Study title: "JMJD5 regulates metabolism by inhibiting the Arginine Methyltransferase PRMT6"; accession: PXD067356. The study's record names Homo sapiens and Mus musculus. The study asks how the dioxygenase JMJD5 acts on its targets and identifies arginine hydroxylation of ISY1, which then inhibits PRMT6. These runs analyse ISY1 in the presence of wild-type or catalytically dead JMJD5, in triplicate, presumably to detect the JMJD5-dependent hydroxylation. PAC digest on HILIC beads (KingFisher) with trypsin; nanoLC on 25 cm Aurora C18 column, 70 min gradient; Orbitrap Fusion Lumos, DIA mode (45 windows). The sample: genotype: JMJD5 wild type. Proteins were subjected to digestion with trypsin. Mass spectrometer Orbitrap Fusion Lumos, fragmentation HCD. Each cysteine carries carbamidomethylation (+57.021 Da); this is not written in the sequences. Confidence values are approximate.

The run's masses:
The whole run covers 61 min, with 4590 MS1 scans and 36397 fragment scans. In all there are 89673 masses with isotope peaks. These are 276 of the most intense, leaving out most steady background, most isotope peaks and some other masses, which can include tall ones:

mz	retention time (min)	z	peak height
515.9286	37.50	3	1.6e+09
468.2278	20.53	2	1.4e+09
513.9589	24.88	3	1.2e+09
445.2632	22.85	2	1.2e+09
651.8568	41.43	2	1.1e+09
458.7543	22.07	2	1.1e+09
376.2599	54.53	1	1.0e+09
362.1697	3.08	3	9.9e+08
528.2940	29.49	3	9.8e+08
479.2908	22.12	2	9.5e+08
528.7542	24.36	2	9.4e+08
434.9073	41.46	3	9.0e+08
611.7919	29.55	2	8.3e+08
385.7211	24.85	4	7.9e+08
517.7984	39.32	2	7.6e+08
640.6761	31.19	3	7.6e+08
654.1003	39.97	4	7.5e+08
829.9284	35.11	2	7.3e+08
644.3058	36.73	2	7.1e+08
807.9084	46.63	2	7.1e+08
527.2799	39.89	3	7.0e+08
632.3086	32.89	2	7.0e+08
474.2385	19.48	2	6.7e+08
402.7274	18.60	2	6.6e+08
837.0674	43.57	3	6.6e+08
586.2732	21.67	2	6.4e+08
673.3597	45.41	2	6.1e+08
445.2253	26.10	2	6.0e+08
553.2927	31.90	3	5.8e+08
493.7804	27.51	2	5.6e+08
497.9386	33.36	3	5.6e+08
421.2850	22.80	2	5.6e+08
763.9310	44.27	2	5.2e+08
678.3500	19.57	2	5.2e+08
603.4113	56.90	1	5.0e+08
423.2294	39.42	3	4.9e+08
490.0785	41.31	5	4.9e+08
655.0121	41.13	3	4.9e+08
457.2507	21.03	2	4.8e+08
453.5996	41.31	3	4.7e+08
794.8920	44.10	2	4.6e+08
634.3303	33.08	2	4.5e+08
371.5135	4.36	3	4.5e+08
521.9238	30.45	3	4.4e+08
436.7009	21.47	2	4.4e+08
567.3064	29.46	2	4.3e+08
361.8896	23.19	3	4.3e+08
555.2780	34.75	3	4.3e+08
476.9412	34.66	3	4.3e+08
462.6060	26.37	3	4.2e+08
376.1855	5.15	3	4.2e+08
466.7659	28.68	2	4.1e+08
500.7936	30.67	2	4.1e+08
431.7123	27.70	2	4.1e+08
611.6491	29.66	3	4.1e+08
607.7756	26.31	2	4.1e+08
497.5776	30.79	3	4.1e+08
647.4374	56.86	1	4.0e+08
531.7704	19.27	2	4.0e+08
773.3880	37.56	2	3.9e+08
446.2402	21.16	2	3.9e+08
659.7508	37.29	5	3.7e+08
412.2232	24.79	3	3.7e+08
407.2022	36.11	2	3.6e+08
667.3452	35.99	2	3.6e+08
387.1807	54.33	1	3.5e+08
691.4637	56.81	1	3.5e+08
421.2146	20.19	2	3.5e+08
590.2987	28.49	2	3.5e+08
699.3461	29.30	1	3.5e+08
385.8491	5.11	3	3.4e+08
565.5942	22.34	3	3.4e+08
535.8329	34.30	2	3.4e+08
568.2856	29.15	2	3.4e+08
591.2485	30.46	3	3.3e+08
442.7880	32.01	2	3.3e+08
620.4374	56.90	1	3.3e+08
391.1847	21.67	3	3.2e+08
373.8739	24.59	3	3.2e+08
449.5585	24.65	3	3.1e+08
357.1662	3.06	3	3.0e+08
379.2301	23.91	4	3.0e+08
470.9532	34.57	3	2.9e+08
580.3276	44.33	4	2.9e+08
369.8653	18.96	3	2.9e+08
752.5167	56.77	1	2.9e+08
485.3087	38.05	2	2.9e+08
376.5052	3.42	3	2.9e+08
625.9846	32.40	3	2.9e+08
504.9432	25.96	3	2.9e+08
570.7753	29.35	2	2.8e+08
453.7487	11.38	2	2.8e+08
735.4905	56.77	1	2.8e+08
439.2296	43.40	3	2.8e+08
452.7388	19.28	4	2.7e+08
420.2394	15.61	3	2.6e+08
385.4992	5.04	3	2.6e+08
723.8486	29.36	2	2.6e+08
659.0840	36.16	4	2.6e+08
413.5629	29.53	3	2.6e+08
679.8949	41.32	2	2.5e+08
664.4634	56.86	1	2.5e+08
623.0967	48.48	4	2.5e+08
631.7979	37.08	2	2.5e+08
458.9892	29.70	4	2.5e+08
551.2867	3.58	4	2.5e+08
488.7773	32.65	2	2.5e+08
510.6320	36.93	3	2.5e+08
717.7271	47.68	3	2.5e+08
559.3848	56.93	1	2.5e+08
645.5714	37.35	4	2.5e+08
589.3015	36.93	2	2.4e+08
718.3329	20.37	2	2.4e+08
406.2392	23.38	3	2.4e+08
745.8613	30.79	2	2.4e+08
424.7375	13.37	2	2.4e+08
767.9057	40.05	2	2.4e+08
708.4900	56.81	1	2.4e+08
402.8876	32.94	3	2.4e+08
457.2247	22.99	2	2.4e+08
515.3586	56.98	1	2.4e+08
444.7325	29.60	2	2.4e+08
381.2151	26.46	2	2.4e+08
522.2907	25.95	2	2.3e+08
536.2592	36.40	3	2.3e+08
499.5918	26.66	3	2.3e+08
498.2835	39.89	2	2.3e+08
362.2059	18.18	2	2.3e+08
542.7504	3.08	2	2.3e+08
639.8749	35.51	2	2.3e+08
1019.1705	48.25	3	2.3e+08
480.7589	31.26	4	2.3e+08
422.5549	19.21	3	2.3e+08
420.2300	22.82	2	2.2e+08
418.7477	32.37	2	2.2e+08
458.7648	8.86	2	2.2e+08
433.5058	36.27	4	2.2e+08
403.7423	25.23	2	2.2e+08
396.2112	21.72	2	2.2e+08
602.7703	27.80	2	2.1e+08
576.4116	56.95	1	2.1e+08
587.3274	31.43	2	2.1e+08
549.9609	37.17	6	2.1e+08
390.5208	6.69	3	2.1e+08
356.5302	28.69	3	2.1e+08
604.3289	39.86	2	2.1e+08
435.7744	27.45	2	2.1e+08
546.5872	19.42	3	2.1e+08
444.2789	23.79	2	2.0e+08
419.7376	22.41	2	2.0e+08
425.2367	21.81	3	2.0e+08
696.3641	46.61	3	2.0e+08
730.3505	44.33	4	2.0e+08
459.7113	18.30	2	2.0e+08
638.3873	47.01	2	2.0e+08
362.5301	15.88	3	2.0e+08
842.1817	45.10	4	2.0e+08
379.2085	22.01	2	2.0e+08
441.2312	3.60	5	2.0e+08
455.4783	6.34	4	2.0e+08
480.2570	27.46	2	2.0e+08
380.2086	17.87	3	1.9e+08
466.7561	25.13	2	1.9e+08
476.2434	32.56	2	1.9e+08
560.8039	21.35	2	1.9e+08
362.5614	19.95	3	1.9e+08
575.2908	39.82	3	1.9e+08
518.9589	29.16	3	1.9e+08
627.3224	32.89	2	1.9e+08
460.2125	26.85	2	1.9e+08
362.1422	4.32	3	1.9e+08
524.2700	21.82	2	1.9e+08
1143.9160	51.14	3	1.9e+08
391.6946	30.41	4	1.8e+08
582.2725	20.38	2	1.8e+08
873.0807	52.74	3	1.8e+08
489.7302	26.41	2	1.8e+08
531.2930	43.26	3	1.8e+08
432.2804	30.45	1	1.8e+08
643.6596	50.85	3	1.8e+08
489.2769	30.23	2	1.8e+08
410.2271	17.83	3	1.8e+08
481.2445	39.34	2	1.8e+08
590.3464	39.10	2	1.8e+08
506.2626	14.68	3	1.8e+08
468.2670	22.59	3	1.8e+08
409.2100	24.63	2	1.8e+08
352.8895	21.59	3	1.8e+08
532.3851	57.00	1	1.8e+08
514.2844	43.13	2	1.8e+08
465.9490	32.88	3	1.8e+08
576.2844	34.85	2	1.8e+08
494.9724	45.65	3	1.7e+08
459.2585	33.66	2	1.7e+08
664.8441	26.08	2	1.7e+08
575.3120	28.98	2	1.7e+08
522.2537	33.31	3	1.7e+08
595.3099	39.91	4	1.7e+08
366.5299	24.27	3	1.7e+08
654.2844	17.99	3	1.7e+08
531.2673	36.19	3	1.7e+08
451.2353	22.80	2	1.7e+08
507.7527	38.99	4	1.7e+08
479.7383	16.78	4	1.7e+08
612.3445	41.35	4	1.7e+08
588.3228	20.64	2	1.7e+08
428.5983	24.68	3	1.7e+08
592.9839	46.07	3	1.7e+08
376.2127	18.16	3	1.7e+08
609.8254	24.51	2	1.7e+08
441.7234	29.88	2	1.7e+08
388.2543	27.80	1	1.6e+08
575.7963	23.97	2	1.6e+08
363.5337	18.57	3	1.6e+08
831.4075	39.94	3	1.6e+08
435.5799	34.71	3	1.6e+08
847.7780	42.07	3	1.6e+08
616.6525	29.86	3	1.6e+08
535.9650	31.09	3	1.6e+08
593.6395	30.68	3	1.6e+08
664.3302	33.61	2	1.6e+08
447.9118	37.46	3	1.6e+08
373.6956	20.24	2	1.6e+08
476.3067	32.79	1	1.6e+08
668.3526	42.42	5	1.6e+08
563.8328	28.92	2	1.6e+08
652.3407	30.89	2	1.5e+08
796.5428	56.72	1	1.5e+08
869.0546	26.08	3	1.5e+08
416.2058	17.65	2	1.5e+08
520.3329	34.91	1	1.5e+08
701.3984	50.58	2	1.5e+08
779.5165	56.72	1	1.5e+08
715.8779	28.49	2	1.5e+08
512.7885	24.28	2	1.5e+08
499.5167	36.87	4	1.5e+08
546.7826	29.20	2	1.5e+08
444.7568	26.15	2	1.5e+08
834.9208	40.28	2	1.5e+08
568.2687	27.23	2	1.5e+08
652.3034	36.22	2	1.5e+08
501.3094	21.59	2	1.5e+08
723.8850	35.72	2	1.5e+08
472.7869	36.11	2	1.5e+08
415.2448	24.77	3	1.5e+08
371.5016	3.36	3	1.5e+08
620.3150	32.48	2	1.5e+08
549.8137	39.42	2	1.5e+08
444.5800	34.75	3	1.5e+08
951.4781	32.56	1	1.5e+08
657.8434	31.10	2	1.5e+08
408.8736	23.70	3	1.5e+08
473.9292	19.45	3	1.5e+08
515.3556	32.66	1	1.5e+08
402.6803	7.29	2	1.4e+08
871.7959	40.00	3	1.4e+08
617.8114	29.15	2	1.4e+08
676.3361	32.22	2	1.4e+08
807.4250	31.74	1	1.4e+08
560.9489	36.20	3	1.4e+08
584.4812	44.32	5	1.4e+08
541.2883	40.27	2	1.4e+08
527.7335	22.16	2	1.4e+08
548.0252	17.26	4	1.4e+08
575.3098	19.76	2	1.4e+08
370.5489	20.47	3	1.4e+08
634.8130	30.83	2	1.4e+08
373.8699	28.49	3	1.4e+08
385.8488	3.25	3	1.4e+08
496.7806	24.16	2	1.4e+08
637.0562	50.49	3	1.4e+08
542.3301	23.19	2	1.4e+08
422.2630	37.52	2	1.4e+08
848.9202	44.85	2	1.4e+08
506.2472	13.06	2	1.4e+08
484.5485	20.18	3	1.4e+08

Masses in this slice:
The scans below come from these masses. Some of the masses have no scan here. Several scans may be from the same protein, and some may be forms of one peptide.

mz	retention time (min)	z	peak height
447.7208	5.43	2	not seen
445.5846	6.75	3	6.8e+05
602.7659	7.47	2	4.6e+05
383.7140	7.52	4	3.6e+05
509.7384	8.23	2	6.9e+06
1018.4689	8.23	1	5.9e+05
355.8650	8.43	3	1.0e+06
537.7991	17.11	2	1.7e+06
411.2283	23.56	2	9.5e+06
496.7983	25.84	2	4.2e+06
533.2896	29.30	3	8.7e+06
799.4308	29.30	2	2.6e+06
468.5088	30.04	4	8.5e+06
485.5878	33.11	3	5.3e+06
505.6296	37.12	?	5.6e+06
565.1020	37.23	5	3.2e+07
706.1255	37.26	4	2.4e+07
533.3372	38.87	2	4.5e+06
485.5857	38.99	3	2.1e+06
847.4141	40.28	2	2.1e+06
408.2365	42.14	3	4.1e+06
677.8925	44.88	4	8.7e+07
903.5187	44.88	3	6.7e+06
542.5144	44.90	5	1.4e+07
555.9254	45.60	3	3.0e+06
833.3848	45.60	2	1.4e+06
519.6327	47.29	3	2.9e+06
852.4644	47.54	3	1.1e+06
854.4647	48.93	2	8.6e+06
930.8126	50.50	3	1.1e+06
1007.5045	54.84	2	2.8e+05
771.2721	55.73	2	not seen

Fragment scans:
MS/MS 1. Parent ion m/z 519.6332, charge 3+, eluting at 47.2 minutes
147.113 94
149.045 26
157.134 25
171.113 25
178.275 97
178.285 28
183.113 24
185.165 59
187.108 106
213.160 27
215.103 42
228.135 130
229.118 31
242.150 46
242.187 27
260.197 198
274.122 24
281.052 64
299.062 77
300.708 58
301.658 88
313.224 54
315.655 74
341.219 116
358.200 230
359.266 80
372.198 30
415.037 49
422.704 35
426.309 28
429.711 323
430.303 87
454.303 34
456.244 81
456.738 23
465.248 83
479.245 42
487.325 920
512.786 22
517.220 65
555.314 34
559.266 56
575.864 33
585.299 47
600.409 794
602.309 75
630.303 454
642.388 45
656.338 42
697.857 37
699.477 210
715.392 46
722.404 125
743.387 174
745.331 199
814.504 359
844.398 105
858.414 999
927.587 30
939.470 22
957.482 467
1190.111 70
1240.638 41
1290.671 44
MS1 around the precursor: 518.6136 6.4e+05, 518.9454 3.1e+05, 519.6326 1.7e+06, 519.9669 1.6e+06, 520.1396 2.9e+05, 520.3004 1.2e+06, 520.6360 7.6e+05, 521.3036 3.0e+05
Proposed peptides:
#1 LCREALDVLGAVLK 0.99
Interpreted peaks: 147.113 is y1; 171.113 is internal LG; 185.165 is internal VL-CO; 187.108 is internal DV-CO; 213.160 is internal VL; 215.103 is internal DV; 228.135 is internal GAV; 229.118 is internal LD; 242.150 is internal LGA; 242.187 is y2-H2O; 260.197 is y2; 274.122 is b2; 300.708 is y6 2+; 315.655 is b5 2+; 341.219 is internal VLGA; 359.266 is y3; 372.198 is b6 2+; 429.711 is b7 2+; 430.303 is y4; 479.245 is b8 2+; 487.325 is y5; 517.220 is internal CREA; 559.266 is b4; 600.409 is y6; 602.309 is a5; 630.303 is b5; 642.388 is y12 2+; 699.477 is y7; 715.392 is a6; 722.404 is y13 2+; 743.387 is b6; 814.504 is y8; 858.414 is b7; 927.587 is y9; 939.470 is b8-H2O; 957.482 is b8

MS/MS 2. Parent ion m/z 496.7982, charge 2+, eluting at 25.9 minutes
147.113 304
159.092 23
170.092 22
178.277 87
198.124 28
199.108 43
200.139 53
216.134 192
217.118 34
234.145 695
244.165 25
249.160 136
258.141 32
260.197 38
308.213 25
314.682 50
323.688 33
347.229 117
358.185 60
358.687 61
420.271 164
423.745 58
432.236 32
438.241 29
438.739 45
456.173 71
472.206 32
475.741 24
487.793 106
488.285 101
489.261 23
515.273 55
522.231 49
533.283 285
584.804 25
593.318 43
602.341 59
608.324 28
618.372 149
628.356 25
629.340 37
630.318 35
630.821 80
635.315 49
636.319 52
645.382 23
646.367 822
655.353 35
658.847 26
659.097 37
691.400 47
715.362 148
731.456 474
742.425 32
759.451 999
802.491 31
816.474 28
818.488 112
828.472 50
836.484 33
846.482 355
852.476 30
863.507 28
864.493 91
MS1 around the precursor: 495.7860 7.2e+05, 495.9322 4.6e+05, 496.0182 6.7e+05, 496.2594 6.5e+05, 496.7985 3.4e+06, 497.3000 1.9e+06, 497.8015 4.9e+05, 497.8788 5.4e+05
Proposed peptides:
#1 RFQTLISK 0.99
Interpreted peaks: 147.113 is y1; 216.134 is y2-H2O; 217.118 is y2-NH3; 234.145 is y2; 258.141 is b4-H2O 2+; 314.682 is b5-H2O 2+; 323.688 is b5 2+; 347.229 is y3; 423.745 is b7 2+; 432.236 is b3; 487.793 is p-H2O 2+; 488.285 is p-NH3 2+; 515.273 is b4-H2O; 533.283 is b4; 618.372 is a5; 628.356 is b5-H2O; 629.340 is b5-NH3; 646.367 is b5; 731.456 is a6; 742.425 is b6-NH3; 759.451 is b6; 818.488 is a7; 828.472 is b7-H2O; 836.484 is y7; 846.482 is b7

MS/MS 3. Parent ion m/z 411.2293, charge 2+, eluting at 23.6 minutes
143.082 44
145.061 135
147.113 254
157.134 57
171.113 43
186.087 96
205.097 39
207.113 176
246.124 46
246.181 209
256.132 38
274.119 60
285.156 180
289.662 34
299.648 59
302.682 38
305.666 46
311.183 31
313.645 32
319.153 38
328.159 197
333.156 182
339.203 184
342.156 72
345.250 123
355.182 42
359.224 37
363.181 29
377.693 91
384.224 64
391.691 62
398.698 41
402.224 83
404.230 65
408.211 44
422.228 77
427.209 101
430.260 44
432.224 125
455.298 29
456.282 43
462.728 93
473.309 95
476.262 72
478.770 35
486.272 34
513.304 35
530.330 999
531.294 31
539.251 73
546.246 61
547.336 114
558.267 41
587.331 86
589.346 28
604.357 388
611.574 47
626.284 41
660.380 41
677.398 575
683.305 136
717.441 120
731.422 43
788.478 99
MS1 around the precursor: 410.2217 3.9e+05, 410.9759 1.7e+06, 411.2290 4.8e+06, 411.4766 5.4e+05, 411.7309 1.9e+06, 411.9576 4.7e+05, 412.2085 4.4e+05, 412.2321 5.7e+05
Proposed peptides:
#1 GSFGQVVK 0.99
Interpreted peaks: 145.061 is b2; 147.113 is y1; 186.087 is internal GQ; 205.097 is internal FG; 246.181 is y2; 274.119 is b3-H2O; 285.156 is internal GQV; 333.156 is internal FGQ; 339.203 is y6 2+; 345.250 is y3; 384.224 is internal GQVV; 402.224 is p-H2O 2+; 432.224 is internal FGQV; 455.298 is y4-H2O; 456.282 is y4-NH3; 473.309 is y4; 513.304 is y5-NH3; 530.330 is y5; 558.267 is b6-H2O; 677.398 is y6

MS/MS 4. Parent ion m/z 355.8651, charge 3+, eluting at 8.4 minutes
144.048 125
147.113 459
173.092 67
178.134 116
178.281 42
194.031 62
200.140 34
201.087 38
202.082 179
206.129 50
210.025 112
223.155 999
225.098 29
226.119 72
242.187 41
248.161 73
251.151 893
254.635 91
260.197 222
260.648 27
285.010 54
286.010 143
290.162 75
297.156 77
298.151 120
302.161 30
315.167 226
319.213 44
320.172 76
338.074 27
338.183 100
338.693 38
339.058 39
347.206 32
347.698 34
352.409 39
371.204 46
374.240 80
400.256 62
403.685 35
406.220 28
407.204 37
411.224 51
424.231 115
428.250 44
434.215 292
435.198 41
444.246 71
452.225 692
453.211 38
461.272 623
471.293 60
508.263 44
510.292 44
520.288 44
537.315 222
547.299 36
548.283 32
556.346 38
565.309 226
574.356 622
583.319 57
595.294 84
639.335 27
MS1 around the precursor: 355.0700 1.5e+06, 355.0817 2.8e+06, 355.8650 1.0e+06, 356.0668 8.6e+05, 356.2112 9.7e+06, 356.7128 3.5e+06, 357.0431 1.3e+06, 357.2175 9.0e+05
Proposed peptides:
#1 SHRVDPQVK 0.90
Interpreted peaks: 147.113 is y1; 225.098 is b2; 298.151 is b5 2+; 374.240 is y3; 471.293 is y4; 595.294 is b5

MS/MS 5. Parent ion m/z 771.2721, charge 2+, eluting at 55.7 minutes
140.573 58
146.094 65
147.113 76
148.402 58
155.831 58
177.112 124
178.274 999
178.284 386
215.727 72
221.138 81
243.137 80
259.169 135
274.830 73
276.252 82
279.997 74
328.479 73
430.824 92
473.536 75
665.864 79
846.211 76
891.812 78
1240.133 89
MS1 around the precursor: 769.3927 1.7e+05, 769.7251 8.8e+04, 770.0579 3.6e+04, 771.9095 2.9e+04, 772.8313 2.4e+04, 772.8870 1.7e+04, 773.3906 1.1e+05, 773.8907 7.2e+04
Proposed peptides: no peptide assigned

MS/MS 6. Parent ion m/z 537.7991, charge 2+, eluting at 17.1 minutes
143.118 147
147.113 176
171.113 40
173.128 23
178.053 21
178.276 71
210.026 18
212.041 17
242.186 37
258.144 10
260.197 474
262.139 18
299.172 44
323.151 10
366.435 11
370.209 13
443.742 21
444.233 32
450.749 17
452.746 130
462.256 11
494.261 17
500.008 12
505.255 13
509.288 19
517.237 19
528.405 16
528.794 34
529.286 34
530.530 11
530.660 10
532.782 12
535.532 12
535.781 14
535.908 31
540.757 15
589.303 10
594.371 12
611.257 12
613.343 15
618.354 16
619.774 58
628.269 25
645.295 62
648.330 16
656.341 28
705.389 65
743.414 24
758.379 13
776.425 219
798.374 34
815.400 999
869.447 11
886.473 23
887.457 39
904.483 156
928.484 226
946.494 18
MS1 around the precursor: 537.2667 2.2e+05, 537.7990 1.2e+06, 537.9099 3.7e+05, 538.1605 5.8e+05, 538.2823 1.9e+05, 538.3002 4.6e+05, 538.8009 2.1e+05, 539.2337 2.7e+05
Proposed peptides:
#1 GLQASRSDIK 0.99
Interpreted peaks: 143.118 is a2; 147.113 is y1; 171.113 is b2; 242.186 is y2-H2O; 260.197 is y2; 299.172 is b3; 370.209 is b4; 443.742 is y8-H2O 2+; 444.233 is y8-NH3 2+; 452.746 is y8 2+; 462.256 is y4; 509.288 is y9 2+; 528.794 is p-H2O 2+; 529.286 is p-NH3 2+; 613.343 is b6; 618.354 is y5; 705.389 is y6; 776.425 is y7; 798.374 is b8-NH3; 815.400 is b8; 886.473 is y8-H2O; 887.457 is y8-NH3; 904.483 is y8; 928.484 is b9

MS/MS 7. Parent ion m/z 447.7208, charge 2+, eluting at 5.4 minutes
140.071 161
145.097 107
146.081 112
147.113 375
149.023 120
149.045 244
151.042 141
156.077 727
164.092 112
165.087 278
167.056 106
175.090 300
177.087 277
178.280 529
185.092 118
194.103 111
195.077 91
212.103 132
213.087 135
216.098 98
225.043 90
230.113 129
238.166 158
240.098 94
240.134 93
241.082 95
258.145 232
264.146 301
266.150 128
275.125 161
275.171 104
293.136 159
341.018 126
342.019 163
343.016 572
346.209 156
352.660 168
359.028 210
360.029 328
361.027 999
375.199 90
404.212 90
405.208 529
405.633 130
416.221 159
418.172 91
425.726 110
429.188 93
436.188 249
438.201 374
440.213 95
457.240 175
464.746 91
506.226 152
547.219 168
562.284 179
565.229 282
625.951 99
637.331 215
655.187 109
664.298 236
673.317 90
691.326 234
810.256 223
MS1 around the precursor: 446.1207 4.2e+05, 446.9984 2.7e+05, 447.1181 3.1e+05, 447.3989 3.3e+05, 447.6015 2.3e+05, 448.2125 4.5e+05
Proposed peptides:
#1 QEYQAQK 0.75
Interpreted peaks: 147.113 is y1; 230.113 is a2; 240.098 is b2-H2O; 241.082 is b2-NH3; 258.145 is y2-NH3; 275.171 is y2; 346.209 is y3; 457.240 is y4-NH3; 637.331 is y5

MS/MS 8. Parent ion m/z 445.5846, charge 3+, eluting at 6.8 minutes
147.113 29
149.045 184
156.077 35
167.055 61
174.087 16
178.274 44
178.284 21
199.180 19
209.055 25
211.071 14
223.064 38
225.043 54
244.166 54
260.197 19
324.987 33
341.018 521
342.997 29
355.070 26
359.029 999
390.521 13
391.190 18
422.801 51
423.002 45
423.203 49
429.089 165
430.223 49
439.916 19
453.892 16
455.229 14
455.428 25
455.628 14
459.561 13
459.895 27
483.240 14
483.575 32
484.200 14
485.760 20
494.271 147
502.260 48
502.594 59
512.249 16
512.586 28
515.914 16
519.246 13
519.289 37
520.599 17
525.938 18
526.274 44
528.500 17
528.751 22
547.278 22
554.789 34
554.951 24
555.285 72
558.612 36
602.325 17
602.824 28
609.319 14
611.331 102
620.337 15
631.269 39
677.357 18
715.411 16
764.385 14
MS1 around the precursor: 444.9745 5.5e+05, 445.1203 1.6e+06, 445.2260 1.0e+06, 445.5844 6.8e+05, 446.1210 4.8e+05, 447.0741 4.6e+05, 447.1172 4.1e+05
Proposed peptides:
#1 IIRTSSGTSREK 0.90
Interpreted peaks: 147.113 is y1; 199.180 is a2; 502.260 is y4-NH3; 519.289 is y4; 554.789 is y10 2+; 602.325 is y5-H2O; 602.824 is y11-NH3 2+; 611.331 is y11 2+; 620.337 is y5; 677.357 is y6; 715.411 is b7; 764.385 is y7

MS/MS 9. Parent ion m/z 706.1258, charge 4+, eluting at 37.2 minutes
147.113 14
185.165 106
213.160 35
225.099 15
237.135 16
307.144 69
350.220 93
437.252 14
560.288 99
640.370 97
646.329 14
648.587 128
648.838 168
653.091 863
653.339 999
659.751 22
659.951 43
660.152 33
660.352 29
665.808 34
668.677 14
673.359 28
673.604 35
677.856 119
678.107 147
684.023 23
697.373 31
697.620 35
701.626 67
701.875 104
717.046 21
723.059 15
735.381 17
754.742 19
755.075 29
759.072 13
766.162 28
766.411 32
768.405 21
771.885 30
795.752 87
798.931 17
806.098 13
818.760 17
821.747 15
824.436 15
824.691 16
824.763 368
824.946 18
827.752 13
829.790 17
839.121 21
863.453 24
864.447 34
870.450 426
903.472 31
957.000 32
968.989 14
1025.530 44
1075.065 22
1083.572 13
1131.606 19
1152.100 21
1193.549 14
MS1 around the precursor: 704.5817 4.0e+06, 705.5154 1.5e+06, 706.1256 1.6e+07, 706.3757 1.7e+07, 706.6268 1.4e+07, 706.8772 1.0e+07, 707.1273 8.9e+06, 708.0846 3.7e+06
Proposed peptides:
#1 IVHSSMTRAIETTDIISRHLPGVCK 0.99
Interpreted peaks: 147.113 is y1; 185.165 is a2; 213.160 is b2; 307.144 is y2; 350.220 is b3; 437.252 is b4; 560.288 is y5; 640.370 is y11 2+; 653.091 is y23 4+; 653.339 is y23 4+ iso1; 677.856 is y24 4+; 678.107 is y24 4+ iso1; 701.626 is p-H2O 4+; 701.875 is p-NH3 4+; 717.046 is b19 3+; 723.059 is y19 3+; 754.742 is b20 3+; 755.075 is b20 3+ iso1; 771.885 is b14 2+; 795.752 is y21 3+; 798.931 is y14 2+; 806.098 is b22 3+; 824.763 is y22 3+; 839.121 is b23 3+; 863.453 is y15 2+; 870.450 is y23 3+; 903.472 is y24 3+; 1075.065 is b19 2+; 1131.606 is b20 2+

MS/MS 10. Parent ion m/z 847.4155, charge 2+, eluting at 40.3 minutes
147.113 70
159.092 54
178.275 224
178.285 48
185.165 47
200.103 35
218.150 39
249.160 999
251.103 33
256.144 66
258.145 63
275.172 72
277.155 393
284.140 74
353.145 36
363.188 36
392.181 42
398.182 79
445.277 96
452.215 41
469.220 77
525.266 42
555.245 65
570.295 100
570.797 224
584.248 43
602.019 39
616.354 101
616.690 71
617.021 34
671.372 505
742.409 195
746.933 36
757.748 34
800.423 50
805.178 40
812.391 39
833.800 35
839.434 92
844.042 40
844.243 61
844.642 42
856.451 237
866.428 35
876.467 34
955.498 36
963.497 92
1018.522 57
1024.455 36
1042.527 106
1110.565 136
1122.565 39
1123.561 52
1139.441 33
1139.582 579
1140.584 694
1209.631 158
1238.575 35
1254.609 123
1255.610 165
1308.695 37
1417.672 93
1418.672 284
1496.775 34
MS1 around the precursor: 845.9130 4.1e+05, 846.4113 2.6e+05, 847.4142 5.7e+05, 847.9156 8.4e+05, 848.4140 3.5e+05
Proposed peptides:
#1 YIYDPWNAPEGIQK 0.99
Interpreted peaks: 147.113 is y1; 159.092 is Imm-W; 249.160 is a2; 256.144 is internal PW-CO; 258.145 is y2-NH3; 275.172 is y2; 277.155 is b2; 284.140 is internal PW; 392.181 is internal IYD; 398.182 is internal PWN; 445.277 is y4; 469.220 is internal PWNA; 525.266 is internal PEGIQ; 555.245 is b4; 570.295 is y10 2+; 671.372 is y6; 742.409 is y7; 856.451 is y8; 1042.527 is y9; 1122.565 is y10-NH3; 1123.561 is y10-NH3 iso1; 1139.582 is y10; 1140.584 is y10 iso1; 1254.609 is y11; 1255.610 is y11 iso1; 1417.672 is y12

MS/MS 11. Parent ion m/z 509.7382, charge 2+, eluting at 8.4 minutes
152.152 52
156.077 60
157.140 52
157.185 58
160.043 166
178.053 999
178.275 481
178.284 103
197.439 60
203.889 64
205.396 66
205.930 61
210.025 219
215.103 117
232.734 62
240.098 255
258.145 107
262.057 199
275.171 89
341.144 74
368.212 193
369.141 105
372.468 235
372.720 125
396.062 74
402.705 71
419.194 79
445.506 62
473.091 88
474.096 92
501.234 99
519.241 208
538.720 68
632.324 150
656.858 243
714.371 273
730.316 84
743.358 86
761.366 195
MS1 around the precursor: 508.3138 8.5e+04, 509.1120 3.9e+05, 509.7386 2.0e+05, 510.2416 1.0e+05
Proposed peptides:
#1 EQEIEDQK 0.90
Interpreted peaks: 240.098 is b2-H2O; 258.145 is y2-NH3; 275.171 is y2; 369.141 is b3-H2O; 501.234 is p-NH3 2+; 519.241 is y4; 632.324 is y5; 743.358 is y6-H2O; 761.366 is y6

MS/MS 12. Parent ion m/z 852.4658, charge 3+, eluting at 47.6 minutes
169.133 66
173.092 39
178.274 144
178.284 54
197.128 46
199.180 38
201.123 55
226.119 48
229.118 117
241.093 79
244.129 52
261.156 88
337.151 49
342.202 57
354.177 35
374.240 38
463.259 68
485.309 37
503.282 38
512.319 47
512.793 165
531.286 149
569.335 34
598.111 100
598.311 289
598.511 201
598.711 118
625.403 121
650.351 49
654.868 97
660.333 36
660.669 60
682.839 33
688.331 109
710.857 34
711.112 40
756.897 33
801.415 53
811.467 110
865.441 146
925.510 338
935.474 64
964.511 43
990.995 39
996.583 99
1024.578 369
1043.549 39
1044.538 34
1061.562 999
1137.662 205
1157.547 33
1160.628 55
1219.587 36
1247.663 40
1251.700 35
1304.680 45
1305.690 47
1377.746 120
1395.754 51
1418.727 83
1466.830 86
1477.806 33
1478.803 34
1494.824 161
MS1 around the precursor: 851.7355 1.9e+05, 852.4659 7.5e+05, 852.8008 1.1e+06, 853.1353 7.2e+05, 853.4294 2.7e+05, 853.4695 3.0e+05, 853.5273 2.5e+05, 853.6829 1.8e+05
Proposed peptides:
#1 RLIEIGENVLNGSVPVSQFEINK 0.99
Interpreted peaks: 169.133 is internal VP-CO; 197.128 is internal VP; 244.129 is y2-NH3; 261.156 is y2; 374.240 is y3; 463.259 is b8 2+; 503.282 is y4; 512.319 is b4; 512.793 is b9 2+; 531.286 is y9 2+; 569.335 is b10 2+; 625.403 is b5; 650.351 is y5; 654.868 is b12 2+; 688.331 is internal PVSQFE; 811.467 is b7; 865.441 is y7; 925.510 is b8; 964.511 is y8; 996.583 is a9; 1024.578 is b9; 1043.549 is y9-H2O; 1044.538 is y9-NH3; 1061.562 is y9; 1137.662 is b10; 1160.628 is y10; 1247.663 is y11; 1251.700 is b11; 1304.680 is y12; 1305.690 is y12 iso1; 1377.746 is b13-H2O; 1395.754 is b13; 1418.727 is y13; 1466.830 is a14; 1477.806 is b14-NH3; 1478.803 is b14-NH3 iso1; 1494.824 is b14

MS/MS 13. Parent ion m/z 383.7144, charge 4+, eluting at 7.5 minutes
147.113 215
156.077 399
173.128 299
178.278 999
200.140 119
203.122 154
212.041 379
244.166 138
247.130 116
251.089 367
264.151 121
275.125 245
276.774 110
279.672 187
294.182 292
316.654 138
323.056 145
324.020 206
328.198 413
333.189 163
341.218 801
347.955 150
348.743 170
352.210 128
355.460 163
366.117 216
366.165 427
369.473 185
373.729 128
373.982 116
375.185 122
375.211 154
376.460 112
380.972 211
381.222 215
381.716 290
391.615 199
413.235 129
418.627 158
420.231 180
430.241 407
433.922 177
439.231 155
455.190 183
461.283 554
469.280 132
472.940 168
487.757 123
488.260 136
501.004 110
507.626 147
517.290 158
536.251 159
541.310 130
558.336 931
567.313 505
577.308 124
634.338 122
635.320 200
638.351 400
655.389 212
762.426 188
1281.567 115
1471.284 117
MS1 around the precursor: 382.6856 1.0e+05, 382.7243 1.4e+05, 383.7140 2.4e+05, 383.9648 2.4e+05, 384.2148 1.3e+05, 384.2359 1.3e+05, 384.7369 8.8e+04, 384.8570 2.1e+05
Proposed peptides:
#1 DGKREYKPPGTRK 0.90
Interpreted peaks: 147.113 is y1; 279.672 is y5 2+; 328.198 is y6 2+; 375.185 is b6 2+; 439.231 is b7 2+; 461.283 is y4; 472.940 is y12 3+; 487.757 is b8 2+; 488.260 is b8 2+ iso1; 541.310 is y5-NH3; 558.336 is y5; 577.308 is internal KREY; 655.389 is y6

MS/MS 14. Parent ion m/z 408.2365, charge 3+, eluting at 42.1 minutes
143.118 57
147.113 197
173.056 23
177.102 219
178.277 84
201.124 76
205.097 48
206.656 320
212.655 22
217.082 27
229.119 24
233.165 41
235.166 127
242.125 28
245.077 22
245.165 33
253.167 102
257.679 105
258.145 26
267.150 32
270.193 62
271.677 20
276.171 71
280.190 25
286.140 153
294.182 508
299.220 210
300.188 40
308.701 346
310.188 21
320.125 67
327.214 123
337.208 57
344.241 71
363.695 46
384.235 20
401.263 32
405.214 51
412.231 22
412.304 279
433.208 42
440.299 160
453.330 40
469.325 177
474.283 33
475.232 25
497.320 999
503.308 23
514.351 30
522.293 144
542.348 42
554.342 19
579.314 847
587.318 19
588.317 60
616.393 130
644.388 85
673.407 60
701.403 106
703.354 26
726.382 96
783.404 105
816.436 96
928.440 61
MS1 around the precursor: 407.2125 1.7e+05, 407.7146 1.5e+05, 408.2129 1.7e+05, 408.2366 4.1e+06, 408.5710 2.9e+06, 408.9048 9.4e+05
Proposed peptides:
#1 IRGIGFGDIFK 0.99
Interpreted peaks: 147.113 is y1; 173.056 is internal GD; 177.102 is internal GF-CO; 201.124 is internal DI-CO; 205.097 is internal GF; 229.119 is internal DI; 253.167 is b2-NH3; 270.193 is b2; 276.171 is y2-H2O; 286.140 is internal GDI; 294.182 is y2; 299.220 is a3; 310.188 is b3-NH3; 320.125 is internal FGD; 327.214 is b3; 363.695 is y6 2+; 384.235 is internal RGIG; 412.304 is a4; 433.208 is internal FGDI; 440.299 is b4; 469.325 is a5; 497.320 is b5; 522.293 is y4; 579.314 is y5; 616.393 is a6; 644.388 is b6; 726.382 is y6; 783.404 is y7; 816.436 is b8

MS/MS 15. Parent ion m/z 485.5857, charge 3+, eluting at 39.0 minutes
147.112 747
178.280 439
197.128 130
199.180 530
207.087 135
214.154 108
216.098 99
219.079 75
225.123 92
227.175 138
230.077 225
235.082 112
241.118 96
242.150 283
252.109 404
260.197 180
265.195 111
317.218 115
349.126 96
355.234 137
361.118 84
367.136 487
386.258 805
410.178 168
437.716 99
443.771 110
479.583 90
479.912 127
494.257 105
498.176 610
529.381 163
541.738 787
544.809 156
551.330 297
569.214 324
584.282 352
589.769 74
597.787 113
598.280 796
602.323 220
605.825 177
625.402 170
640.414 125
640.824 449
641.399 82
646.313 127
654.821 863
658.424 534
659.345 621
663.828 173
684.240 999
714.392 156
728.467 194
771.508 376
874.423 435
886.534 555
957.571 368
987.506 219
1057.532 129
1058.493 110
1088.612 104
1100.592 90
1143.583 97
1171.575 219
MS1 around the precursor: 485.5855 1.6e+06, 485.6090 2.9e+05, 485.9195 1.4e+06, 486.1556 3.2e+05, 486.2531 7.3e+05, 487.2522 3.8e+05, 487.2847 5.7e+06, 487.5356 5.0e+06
Proposed peptides:
#1 HNDMADLERLLK 0.99
Interpreted peaks: 147.112 is y1; 199.180 is internal LL-CO; 227.175 is internal LL; 230.077 is internal ND; 235.082 is b2-NH3; 252.109 is b2; 260.197 is y2; 265.195 is y4 2+; 349.126 is b3-H2O; 361.118 is internal NDM; 367.136 is b3; 386.258 is y6 2+; 443.771 is y7 2+; 479.583 is p-H2O 3+; 479.912 is p-NH3 3+; 498.176 is b4; 529.381 is y4; 541.738 is b9 2+; 544.809 is y9 2+; 569.214 is b5; 589.769 is b10-NH3 2+; 598.280 is b10 2+; 602.323 is y10 2+; 640.414 is y5-H2O; 641.399 is y5-NH3; 646.313 is b11-NH3 2+; 654.821 is b11 2+; 658.424 is y5; 659.345 is y11 2+; 684.240 is b6; 771.508 is y6; 886.534 is y7; 957.571 is y8; 1088.612 is y9

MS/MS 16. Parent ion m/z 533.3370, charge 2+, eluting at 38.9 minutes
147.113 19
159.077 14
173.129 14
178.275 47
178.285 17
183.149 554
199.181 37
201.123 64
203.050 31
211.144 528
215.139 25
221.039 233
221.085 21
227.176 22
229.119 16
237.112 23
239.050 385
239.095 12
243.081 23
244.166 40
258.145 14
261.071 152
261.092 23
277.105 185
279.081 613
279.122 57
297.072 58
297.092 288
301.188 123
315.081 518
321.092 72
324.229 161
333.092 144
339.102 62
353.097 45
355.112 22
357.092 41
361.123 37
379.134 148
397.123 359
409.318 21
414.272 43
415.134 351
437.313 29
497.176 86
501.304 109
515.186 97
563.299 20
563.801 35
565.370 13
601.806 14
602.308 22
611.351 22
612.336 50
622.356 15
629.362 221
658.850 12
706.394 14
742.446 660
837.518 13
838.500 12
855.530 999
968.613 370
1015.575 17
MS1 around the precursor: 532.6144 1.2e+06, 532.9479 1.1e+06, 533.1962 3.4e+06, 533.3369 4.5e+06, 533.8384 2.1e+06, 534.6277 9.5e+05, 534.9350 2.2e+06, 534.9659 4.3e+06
Proposed peptides:
#1 PLILQSLGPK 0.99
Interpreted peaks: 147.113 is y1; 173.129 is internal SL-CO; 183.149 is a2; 199.181 is internal LI-CO; 201.123 is internal SL; 211.144 is b2; 227.176 is internal LI; 244.166 is y2; 258.145 is internal SLG; 301.188 is y3; 324.229 is b3; 409.318 is a4; 414.272 is y4; 437.313 is b4; 501.304 is y5; 565.370 is b5; 611.351 is y6-H2O; 612.336 is y6-NH3; 629.362 is y6; 742.446 is y7; 837.518 is y8-H2O; 838.500 is y8-NH3; 855.530 is y8; 968.613 is y9

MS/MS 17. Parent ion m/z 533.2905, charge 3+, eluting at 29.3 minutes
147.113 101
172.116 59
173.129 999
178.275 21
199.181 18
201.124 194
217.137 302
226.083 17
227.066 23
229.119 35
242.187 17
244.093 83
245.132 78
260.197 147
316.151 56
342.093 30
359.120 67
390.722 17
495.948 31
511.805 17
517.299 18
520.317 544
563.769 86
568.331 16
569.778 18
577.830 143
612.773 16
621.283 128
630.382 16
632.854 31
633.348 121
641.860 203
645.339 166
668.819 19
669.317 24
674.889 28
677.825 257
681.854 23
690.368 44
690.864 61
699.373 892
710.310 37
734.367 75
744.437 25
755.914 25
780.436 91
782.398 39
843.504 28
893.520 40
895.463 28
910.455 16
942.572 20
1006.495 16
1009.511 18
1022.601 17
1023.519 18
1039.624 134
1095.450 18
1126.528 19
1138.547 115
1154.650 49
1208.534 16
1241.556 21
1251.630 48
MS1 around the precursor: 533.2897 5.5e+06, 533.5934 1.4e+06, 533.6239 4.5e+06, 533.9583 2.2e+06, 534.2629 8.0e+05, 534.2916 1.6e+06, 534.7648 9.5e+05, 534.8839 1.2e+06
Proposed peptides:
#1 SLDQDPVVRAQEIK 0.99
Interpreted peaks: 147.113 is y1; 173.129 is a2; 201.124 is b2; 229.119 is internal LD; 242.187 is y2-H2O; 244.093 is internal DQ; 260.197 is y2; 316.151 is b3; 359.120 is internal DQD; 511.805 is y9-NH3 2+; 517.299 is y4; 520.317 is y9 2+; 577.830 is y10 2+; 632.854 is y11-H2O 2+; 633.348 is y11-NH3 2+; 641.860 is y11 2+; 690.368 is y12-H2O 2+; 690.864 is y12-NH3 2+; 699.373 is y12 2+; 744.437 is y6; 755.914 is y13 2+; 843.504 is y7; 942.572 is y8; 1022.601 is y9-NH3; 1039.624 is y9; 1154.650 is y10

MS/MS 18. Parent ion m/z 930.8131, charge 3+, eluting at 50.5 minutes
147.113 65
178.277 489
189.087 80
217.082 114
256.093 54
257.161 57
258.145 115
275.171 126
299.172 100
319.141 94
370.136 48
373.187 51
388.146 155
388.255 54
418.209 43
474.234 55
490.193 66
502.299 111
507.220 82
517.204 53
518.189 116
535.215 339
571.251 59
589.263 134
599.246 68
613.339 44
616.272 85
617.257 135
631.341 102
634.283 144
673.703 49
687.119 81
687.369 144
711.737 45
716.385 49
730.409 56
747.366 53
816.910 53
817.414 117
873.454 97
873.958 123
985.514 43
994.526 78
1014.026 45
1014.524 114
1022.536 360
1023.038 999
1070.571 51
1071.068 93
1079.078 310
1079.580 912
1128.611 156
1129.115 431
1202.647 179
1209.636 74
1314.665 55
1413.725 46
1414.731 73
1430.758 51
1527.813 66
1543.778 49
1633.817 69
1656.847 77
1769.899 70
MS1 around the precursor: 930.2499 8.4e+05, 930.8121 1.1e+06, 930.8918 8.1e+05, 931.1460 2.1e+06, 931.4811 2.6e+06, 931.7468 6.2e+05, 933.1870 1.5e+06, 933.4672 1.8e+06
Proposed peptides:
#1 DTGNFVIGQILSDQSRDTIVENIQK 0.99
Interpreted peaks: 147.113 is y1; 189.087 is a2; 217.082 is b2; 256.093 is b3-H2O; 257.161 is y2-H2O; 258.145 is y2-NH3; 275.171 is y2; 299.172 is internal IGQ; 319.141 is internal GNF; 370.136 is b4-H2O; 388.146 is b4; 388.255 is y3; 418.209 is internal GNFV; 502.299 is y4; 507.220 is a5; 517.204 is b5-H2O; 518.189 is b5-NH3; 535.215 is b5; 616.272 is b6-H2O; 617.257 is b6-NH3; 631.341 is y5; 634.283 is b6; 730.409 is y6; 747.366 is b7; 816.910 is y14 2+; 873.454 is y15 2+; 873.958 is y15 2+ iso1; 985.514 is y17-NH3 2+; 1014.026 is y18-NH3 2+; 1022.536 is y18 2+; 1070.571 is y19-NH3 2+; 1071.068 is y19-NH3 2+ iso1; 1079.078 is y19 2+; 1128.611 is y20 2+; 1413.725 is y12-NH3; 1414.731 is y12-NH3 iso1; 1430.758 is y12

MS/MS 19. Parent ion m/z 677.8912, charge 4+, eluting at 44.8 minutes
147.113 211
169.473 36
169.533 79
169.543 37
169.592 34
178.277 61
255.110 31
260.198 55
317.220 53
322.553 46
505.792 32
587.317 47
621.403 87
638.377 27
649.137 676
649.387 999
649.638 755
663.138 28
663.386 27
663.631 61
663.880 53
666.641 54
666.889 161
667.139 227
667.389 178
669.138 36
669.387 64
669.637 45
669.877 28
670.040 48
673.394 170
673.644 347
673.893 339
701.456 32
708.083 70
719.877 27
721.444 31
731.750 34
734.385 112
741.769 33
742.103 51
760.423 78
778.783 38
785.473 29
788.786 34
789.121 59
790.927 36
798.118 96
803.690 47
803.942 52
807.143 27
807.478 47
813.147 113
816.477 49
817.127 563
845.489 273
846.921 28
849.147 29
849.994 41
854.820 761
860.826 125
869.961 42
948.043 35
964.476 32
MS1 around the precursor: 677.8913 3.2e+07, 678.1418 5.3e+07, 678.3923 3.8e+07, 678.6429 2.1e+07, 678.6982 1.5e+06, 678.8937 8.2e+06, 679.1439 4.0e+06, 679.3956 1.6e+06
Proposed peptides:
#1 DRTLTPLGREQAELTGLRLASLGLK 0.99
Interpreted peaks: 147.113 is y1; 255.110 is b2-NH3; 260.198 is y2; 317.220 is y3; 505.792 is b9 2+; 587.317 is b5; 621.403 is y12 2+; 649.137 is y24 4+; 649.387 is y24 4+ iso1; 649.638 is y24 4+ iso2; 670.040 is b18 3+; 673.394 is p-H2O 4+; 673.644 is p-NH3 4+; 673.893 is p-NH3 4+ iso1; 701.456 is y7; 708.083 is y20 3+; 721.444 is y14 2+; 734.385 is b13 2+; 741.769 is y21 3+; 742.103 is y21 3+ iso1; 760.423 is b21 3+; 785.473 is y15 2+; 790.927 is b14 2+; 798.118 is b22 3+; 813.147 is y23 3+; 817.127 is b23 3+; 849.994 is y16 2+; 854.820 is b24 3+; 869.961 is b16 2+; 948.043 is y18-NH3 2+

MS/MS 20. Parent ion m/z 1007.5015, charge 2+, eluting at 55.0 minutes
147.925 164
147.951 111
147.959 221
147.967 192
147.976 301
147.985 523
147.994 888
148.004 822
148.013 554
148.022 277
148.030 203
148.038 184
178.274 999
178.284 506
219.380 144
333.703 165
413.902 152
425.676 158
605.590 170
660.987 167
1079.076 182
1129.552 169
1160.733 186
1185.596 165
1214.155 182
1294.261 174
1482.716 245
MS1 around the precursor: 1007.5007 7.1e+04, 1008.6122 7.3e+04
Proposed peptides: no reliable match

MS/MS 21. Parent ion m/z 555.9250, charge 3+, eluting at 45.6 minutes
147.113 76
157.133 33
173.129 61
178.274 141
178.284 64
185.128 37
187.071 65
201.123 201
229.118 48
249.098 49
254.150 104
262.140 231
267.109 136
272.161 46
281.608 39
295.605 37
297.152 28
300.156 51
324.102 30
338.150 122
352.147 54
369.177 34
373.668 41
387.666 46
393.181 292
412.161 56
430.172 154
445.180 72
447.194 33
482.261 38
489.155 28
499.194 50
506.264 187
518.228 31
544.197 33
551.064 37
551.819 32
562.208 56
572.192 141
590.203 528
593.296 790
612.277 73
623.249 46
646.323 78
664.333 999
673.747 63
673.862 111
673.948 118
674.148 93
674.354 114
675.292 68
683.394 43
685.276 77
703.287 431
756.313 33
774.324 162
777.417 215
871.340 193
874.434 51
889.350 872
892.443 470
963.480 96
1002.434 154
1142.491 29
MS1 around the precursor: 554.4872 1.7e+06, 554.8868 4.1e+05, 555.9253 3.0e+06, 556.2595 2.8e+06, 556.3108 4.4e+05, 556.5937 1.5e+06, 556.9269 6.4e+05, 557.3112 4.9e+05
Proposed peptides:
#1 EHYCLADLASLMDK 0.99
Interpreted peaks: 147.113 is y1; 157.133 is internal LA-CO; 173.129 is internal SL-CO; 185.128 is internal LA; 187.071 is internal AD; 201.123 is internal SL; 229.118 is internal DL; 249.098 is b2-H2O; 254.150 is internal LAS-H2O; 262.140 is y2; 267.109 is b2; 272.161 is internal LAS; 295.605 is b4 2+; 297.152 is y5 2+; 300.156 is internal LAD; 324.102 is internal YC; 352.147 is b5 2+; 387.666 is b6 2+; 393.181 is y3; 412.161 is b3-H2O; 430.172 is b3; 445.180 is b7 2+; 447.194 is internal SLMD; 506.264 is y4; 562.208 is a4; 572.192 is b4-H2O; 590.203 is b4; 593.296 is y5; 646.323 is y6-H2O; 664.333 is y6; 675.292 is a5; 685.276 is b5-H2O; 703.287 is b5; 756.313 is b6-H2O; 774.324 is b6; 777.417 is y7; 871.340 is b7-H2O; 874.434 is y8-H2O; 889.350 is b7; 892.443 is y8; 963.480 is y9; 1002.434 is b8; 1142.491 is b10-H2O

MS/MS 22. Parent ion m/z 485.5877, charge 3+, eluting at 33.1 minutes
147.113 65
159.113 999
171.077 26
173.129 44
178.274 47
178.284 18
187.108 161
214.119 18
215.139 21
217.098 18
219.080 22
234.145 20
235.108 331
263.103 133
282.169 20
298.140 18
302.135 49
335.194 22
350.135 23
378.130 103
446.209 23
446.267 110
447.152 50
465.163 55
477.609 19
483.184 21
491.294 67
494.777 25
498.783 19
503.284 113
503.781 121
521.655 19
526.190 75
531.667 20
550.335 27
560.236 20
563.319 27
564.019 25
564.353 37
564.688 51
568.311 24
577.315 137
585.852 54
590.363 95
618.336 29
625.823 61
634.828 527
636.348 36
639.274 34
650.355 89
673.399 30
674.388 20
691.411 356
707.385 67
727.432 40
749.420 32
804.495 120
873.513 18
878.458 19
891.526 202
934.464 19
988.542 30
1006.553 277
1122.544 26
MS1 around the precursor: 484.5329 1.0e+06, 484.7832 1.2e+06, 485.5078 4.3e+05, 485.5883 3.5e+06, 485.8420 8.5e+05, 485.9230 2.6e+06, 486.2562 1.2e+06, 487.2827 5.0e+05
Proposed peptides:
#1 SVDFDSLTVRTSK 0.99
Interpreted peaks: 147.113 is y1; 159.113 is a2; 187.108 is b2; 215.139 is internal LT; 234.145 is y2; 235.108 is internal DF-CO; 263.103 is internal DF; 302.135 is b3; 335.194 is y3; 350.135 is internal FDS; 378.130 is internal DFD; 446.267 is y8 2+; 465.163 is internal DFDS; 491.294 is y4; 494.777 is y9-H2O 2+; 503.781 is y9 2+; 568.311 is y10-H2O 2+; 577.315 is y10 2+; 590.363 is y5; 625.823 is y11-H2O 2+; 634.828 is y11 2+; 673.399 is y6-H2O; 674.388 is y6-NH3; 691.411 is y6; 804.495 is y7; 873.513 is y8-H2O; 891.526 is y8; 988.542 is y9-H2O; 1006.553 is y9

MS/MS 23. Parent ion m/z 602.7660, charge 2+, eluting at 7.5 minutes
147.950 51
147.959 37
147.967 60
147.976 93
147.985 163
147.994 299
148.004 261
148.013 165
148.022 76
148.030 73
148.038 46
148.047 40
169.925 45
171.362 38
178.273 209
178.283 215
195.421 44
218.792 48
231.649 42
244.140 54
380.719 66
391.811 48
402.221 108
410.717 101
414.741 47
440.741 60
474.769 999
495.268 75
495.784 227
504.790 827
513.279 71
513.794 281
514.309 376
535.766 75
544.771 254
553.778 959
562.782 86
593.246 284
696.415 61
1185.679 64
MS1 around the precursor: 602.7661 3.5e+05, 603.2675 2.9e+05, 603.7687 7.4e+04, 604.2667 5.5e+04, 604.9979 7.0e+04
Proposed peptides:
#1 FPHICGECGK 0.35
Interpreted peaks: 495.268 is b4

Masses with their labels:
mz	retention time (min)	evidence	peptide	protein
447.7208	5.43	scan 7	QEYQAQK (uncertain)	MRPS27, if the peptide is right
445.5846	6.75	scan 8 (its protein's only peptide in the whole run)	IIRTSSGTSREK	FAM98B (rests on one peptide)
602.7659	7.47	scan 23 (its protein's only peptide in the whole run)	FPHICGECGK (only a guess)	Zfy1 (or a close relative), if the peptide is right (rests on one peptide)
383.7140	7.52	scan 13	DGKREYKPPGTRK	DYRK1A
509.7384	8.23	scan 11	EQEIEDQK	SPTLC1
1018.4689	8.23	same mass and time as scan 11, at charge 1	EQEIEDQK	SPTLC1
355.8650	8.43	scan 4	SHRVDPQVK	AFAP1L1
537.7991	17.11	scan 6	GLQASRSDIK	SPTLC1
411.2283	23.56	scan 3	GSFGQVVK	DYRK1A (or a close relative)
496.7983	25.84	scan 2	RFQTLISK	CRY1
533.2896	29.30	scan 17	SLDQDPVVRAQEIK	HSPH1
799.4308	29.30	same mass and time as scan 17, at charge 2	SLDQDPVVRAQEIK	HSPH1
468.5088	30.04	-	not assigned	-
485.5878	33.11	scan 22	SVDFDSLTVRTSK	CD2AP
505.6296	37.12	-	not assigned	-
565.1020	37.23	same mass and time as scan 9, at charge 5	IVHSSMTRAIETTDIISRHLPGVCK	PGAM5
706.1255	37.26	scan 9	IVHSSMTRAIETTDIISRHLPGVCK	PGAM5
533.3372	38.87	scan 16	PLILQSLGPK	CD2AP
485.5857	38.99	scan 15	HNDMADLERLLK	SPTLC1
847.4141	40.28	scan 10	YIYDPWNAPEGIQK	CRY1
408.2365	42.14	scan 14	IRGIGFGDIFK	CD2AP
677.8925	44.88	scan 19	DRTLTPLGREQAELTGLRLASLGLK	PGAM5
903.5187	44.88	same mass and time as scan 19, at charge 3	DRTLTPLGREQAELTGLRLASLGLK	PGAM5
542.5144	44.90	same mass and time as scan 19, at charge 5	DRTLTPLGREQAELTGLRLASLGLK	PGAM5
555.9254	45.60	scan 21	EHYCLADLASLMDK	MRPS27
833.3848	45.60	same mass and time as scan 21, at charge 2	EHYCLADLASLMDK	MRPS27
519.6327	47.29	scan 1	LCREALDVLGAVLK	MRPS27
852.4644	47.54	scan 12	RLIEIGENVLNGSVPVSQFEINK	POLA1
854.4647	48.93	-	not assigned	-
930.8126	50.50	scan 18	DTGNFVIGQILSDQSRDTIVENIQK	POLA1
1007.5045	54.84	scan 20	not assigned	-
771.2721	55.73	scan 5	not assigned	-

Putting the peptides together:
- Scans 1 and 21: 2 peptides of Small ribosomal subunit protein mS27 (MRPS27, Q92552). These scans cover residues 46-59 and 275-288 of its 414 residues. Scan 7 may belong here too.
- Scans 2 and 10: 2 peptides of Cryptochrome-1 (CRY1, Q16526). These scans cover residues 152-159 and 443-456 of its 586 residues.
- Scans 3 and 13: 2 peptides of Dual specificity tyrosine-phosphorylation-regulated kinase 1A (DYRK1A, Q13627). These scans cover residues 168-175 and 410-422 of its 763 residues. 1 of the peptides could also come from a close relative.
- Scans 6, 11 and 15: 3 peptides of Serine palmitoyltransferase 1 (SPTLC1, O15269). These scans cover residues 198-207 and 211-230 of its 473 residues.
- Scans 9 and 19: 2 peptides of Serine/threonine-protein phosphatase PGAM5, mitochondrial (PGAM5, Q96HS1). These scans cover residues 117-141 and 145-169 of its 289 residues.
- Scans 12 and 18: 2 peptides of DNA polymerase alpha catalytic subunit (POLA1, P09884). These scans cover residues 1090-1137 of its 1462 residues.
- Scans 14, 16 and 22: 3 peptides of CD2-associated protein (CD2AP, Q9Y5K6). These scans cover residues 211-221, 244-253 and 458-470 of its 639 residues.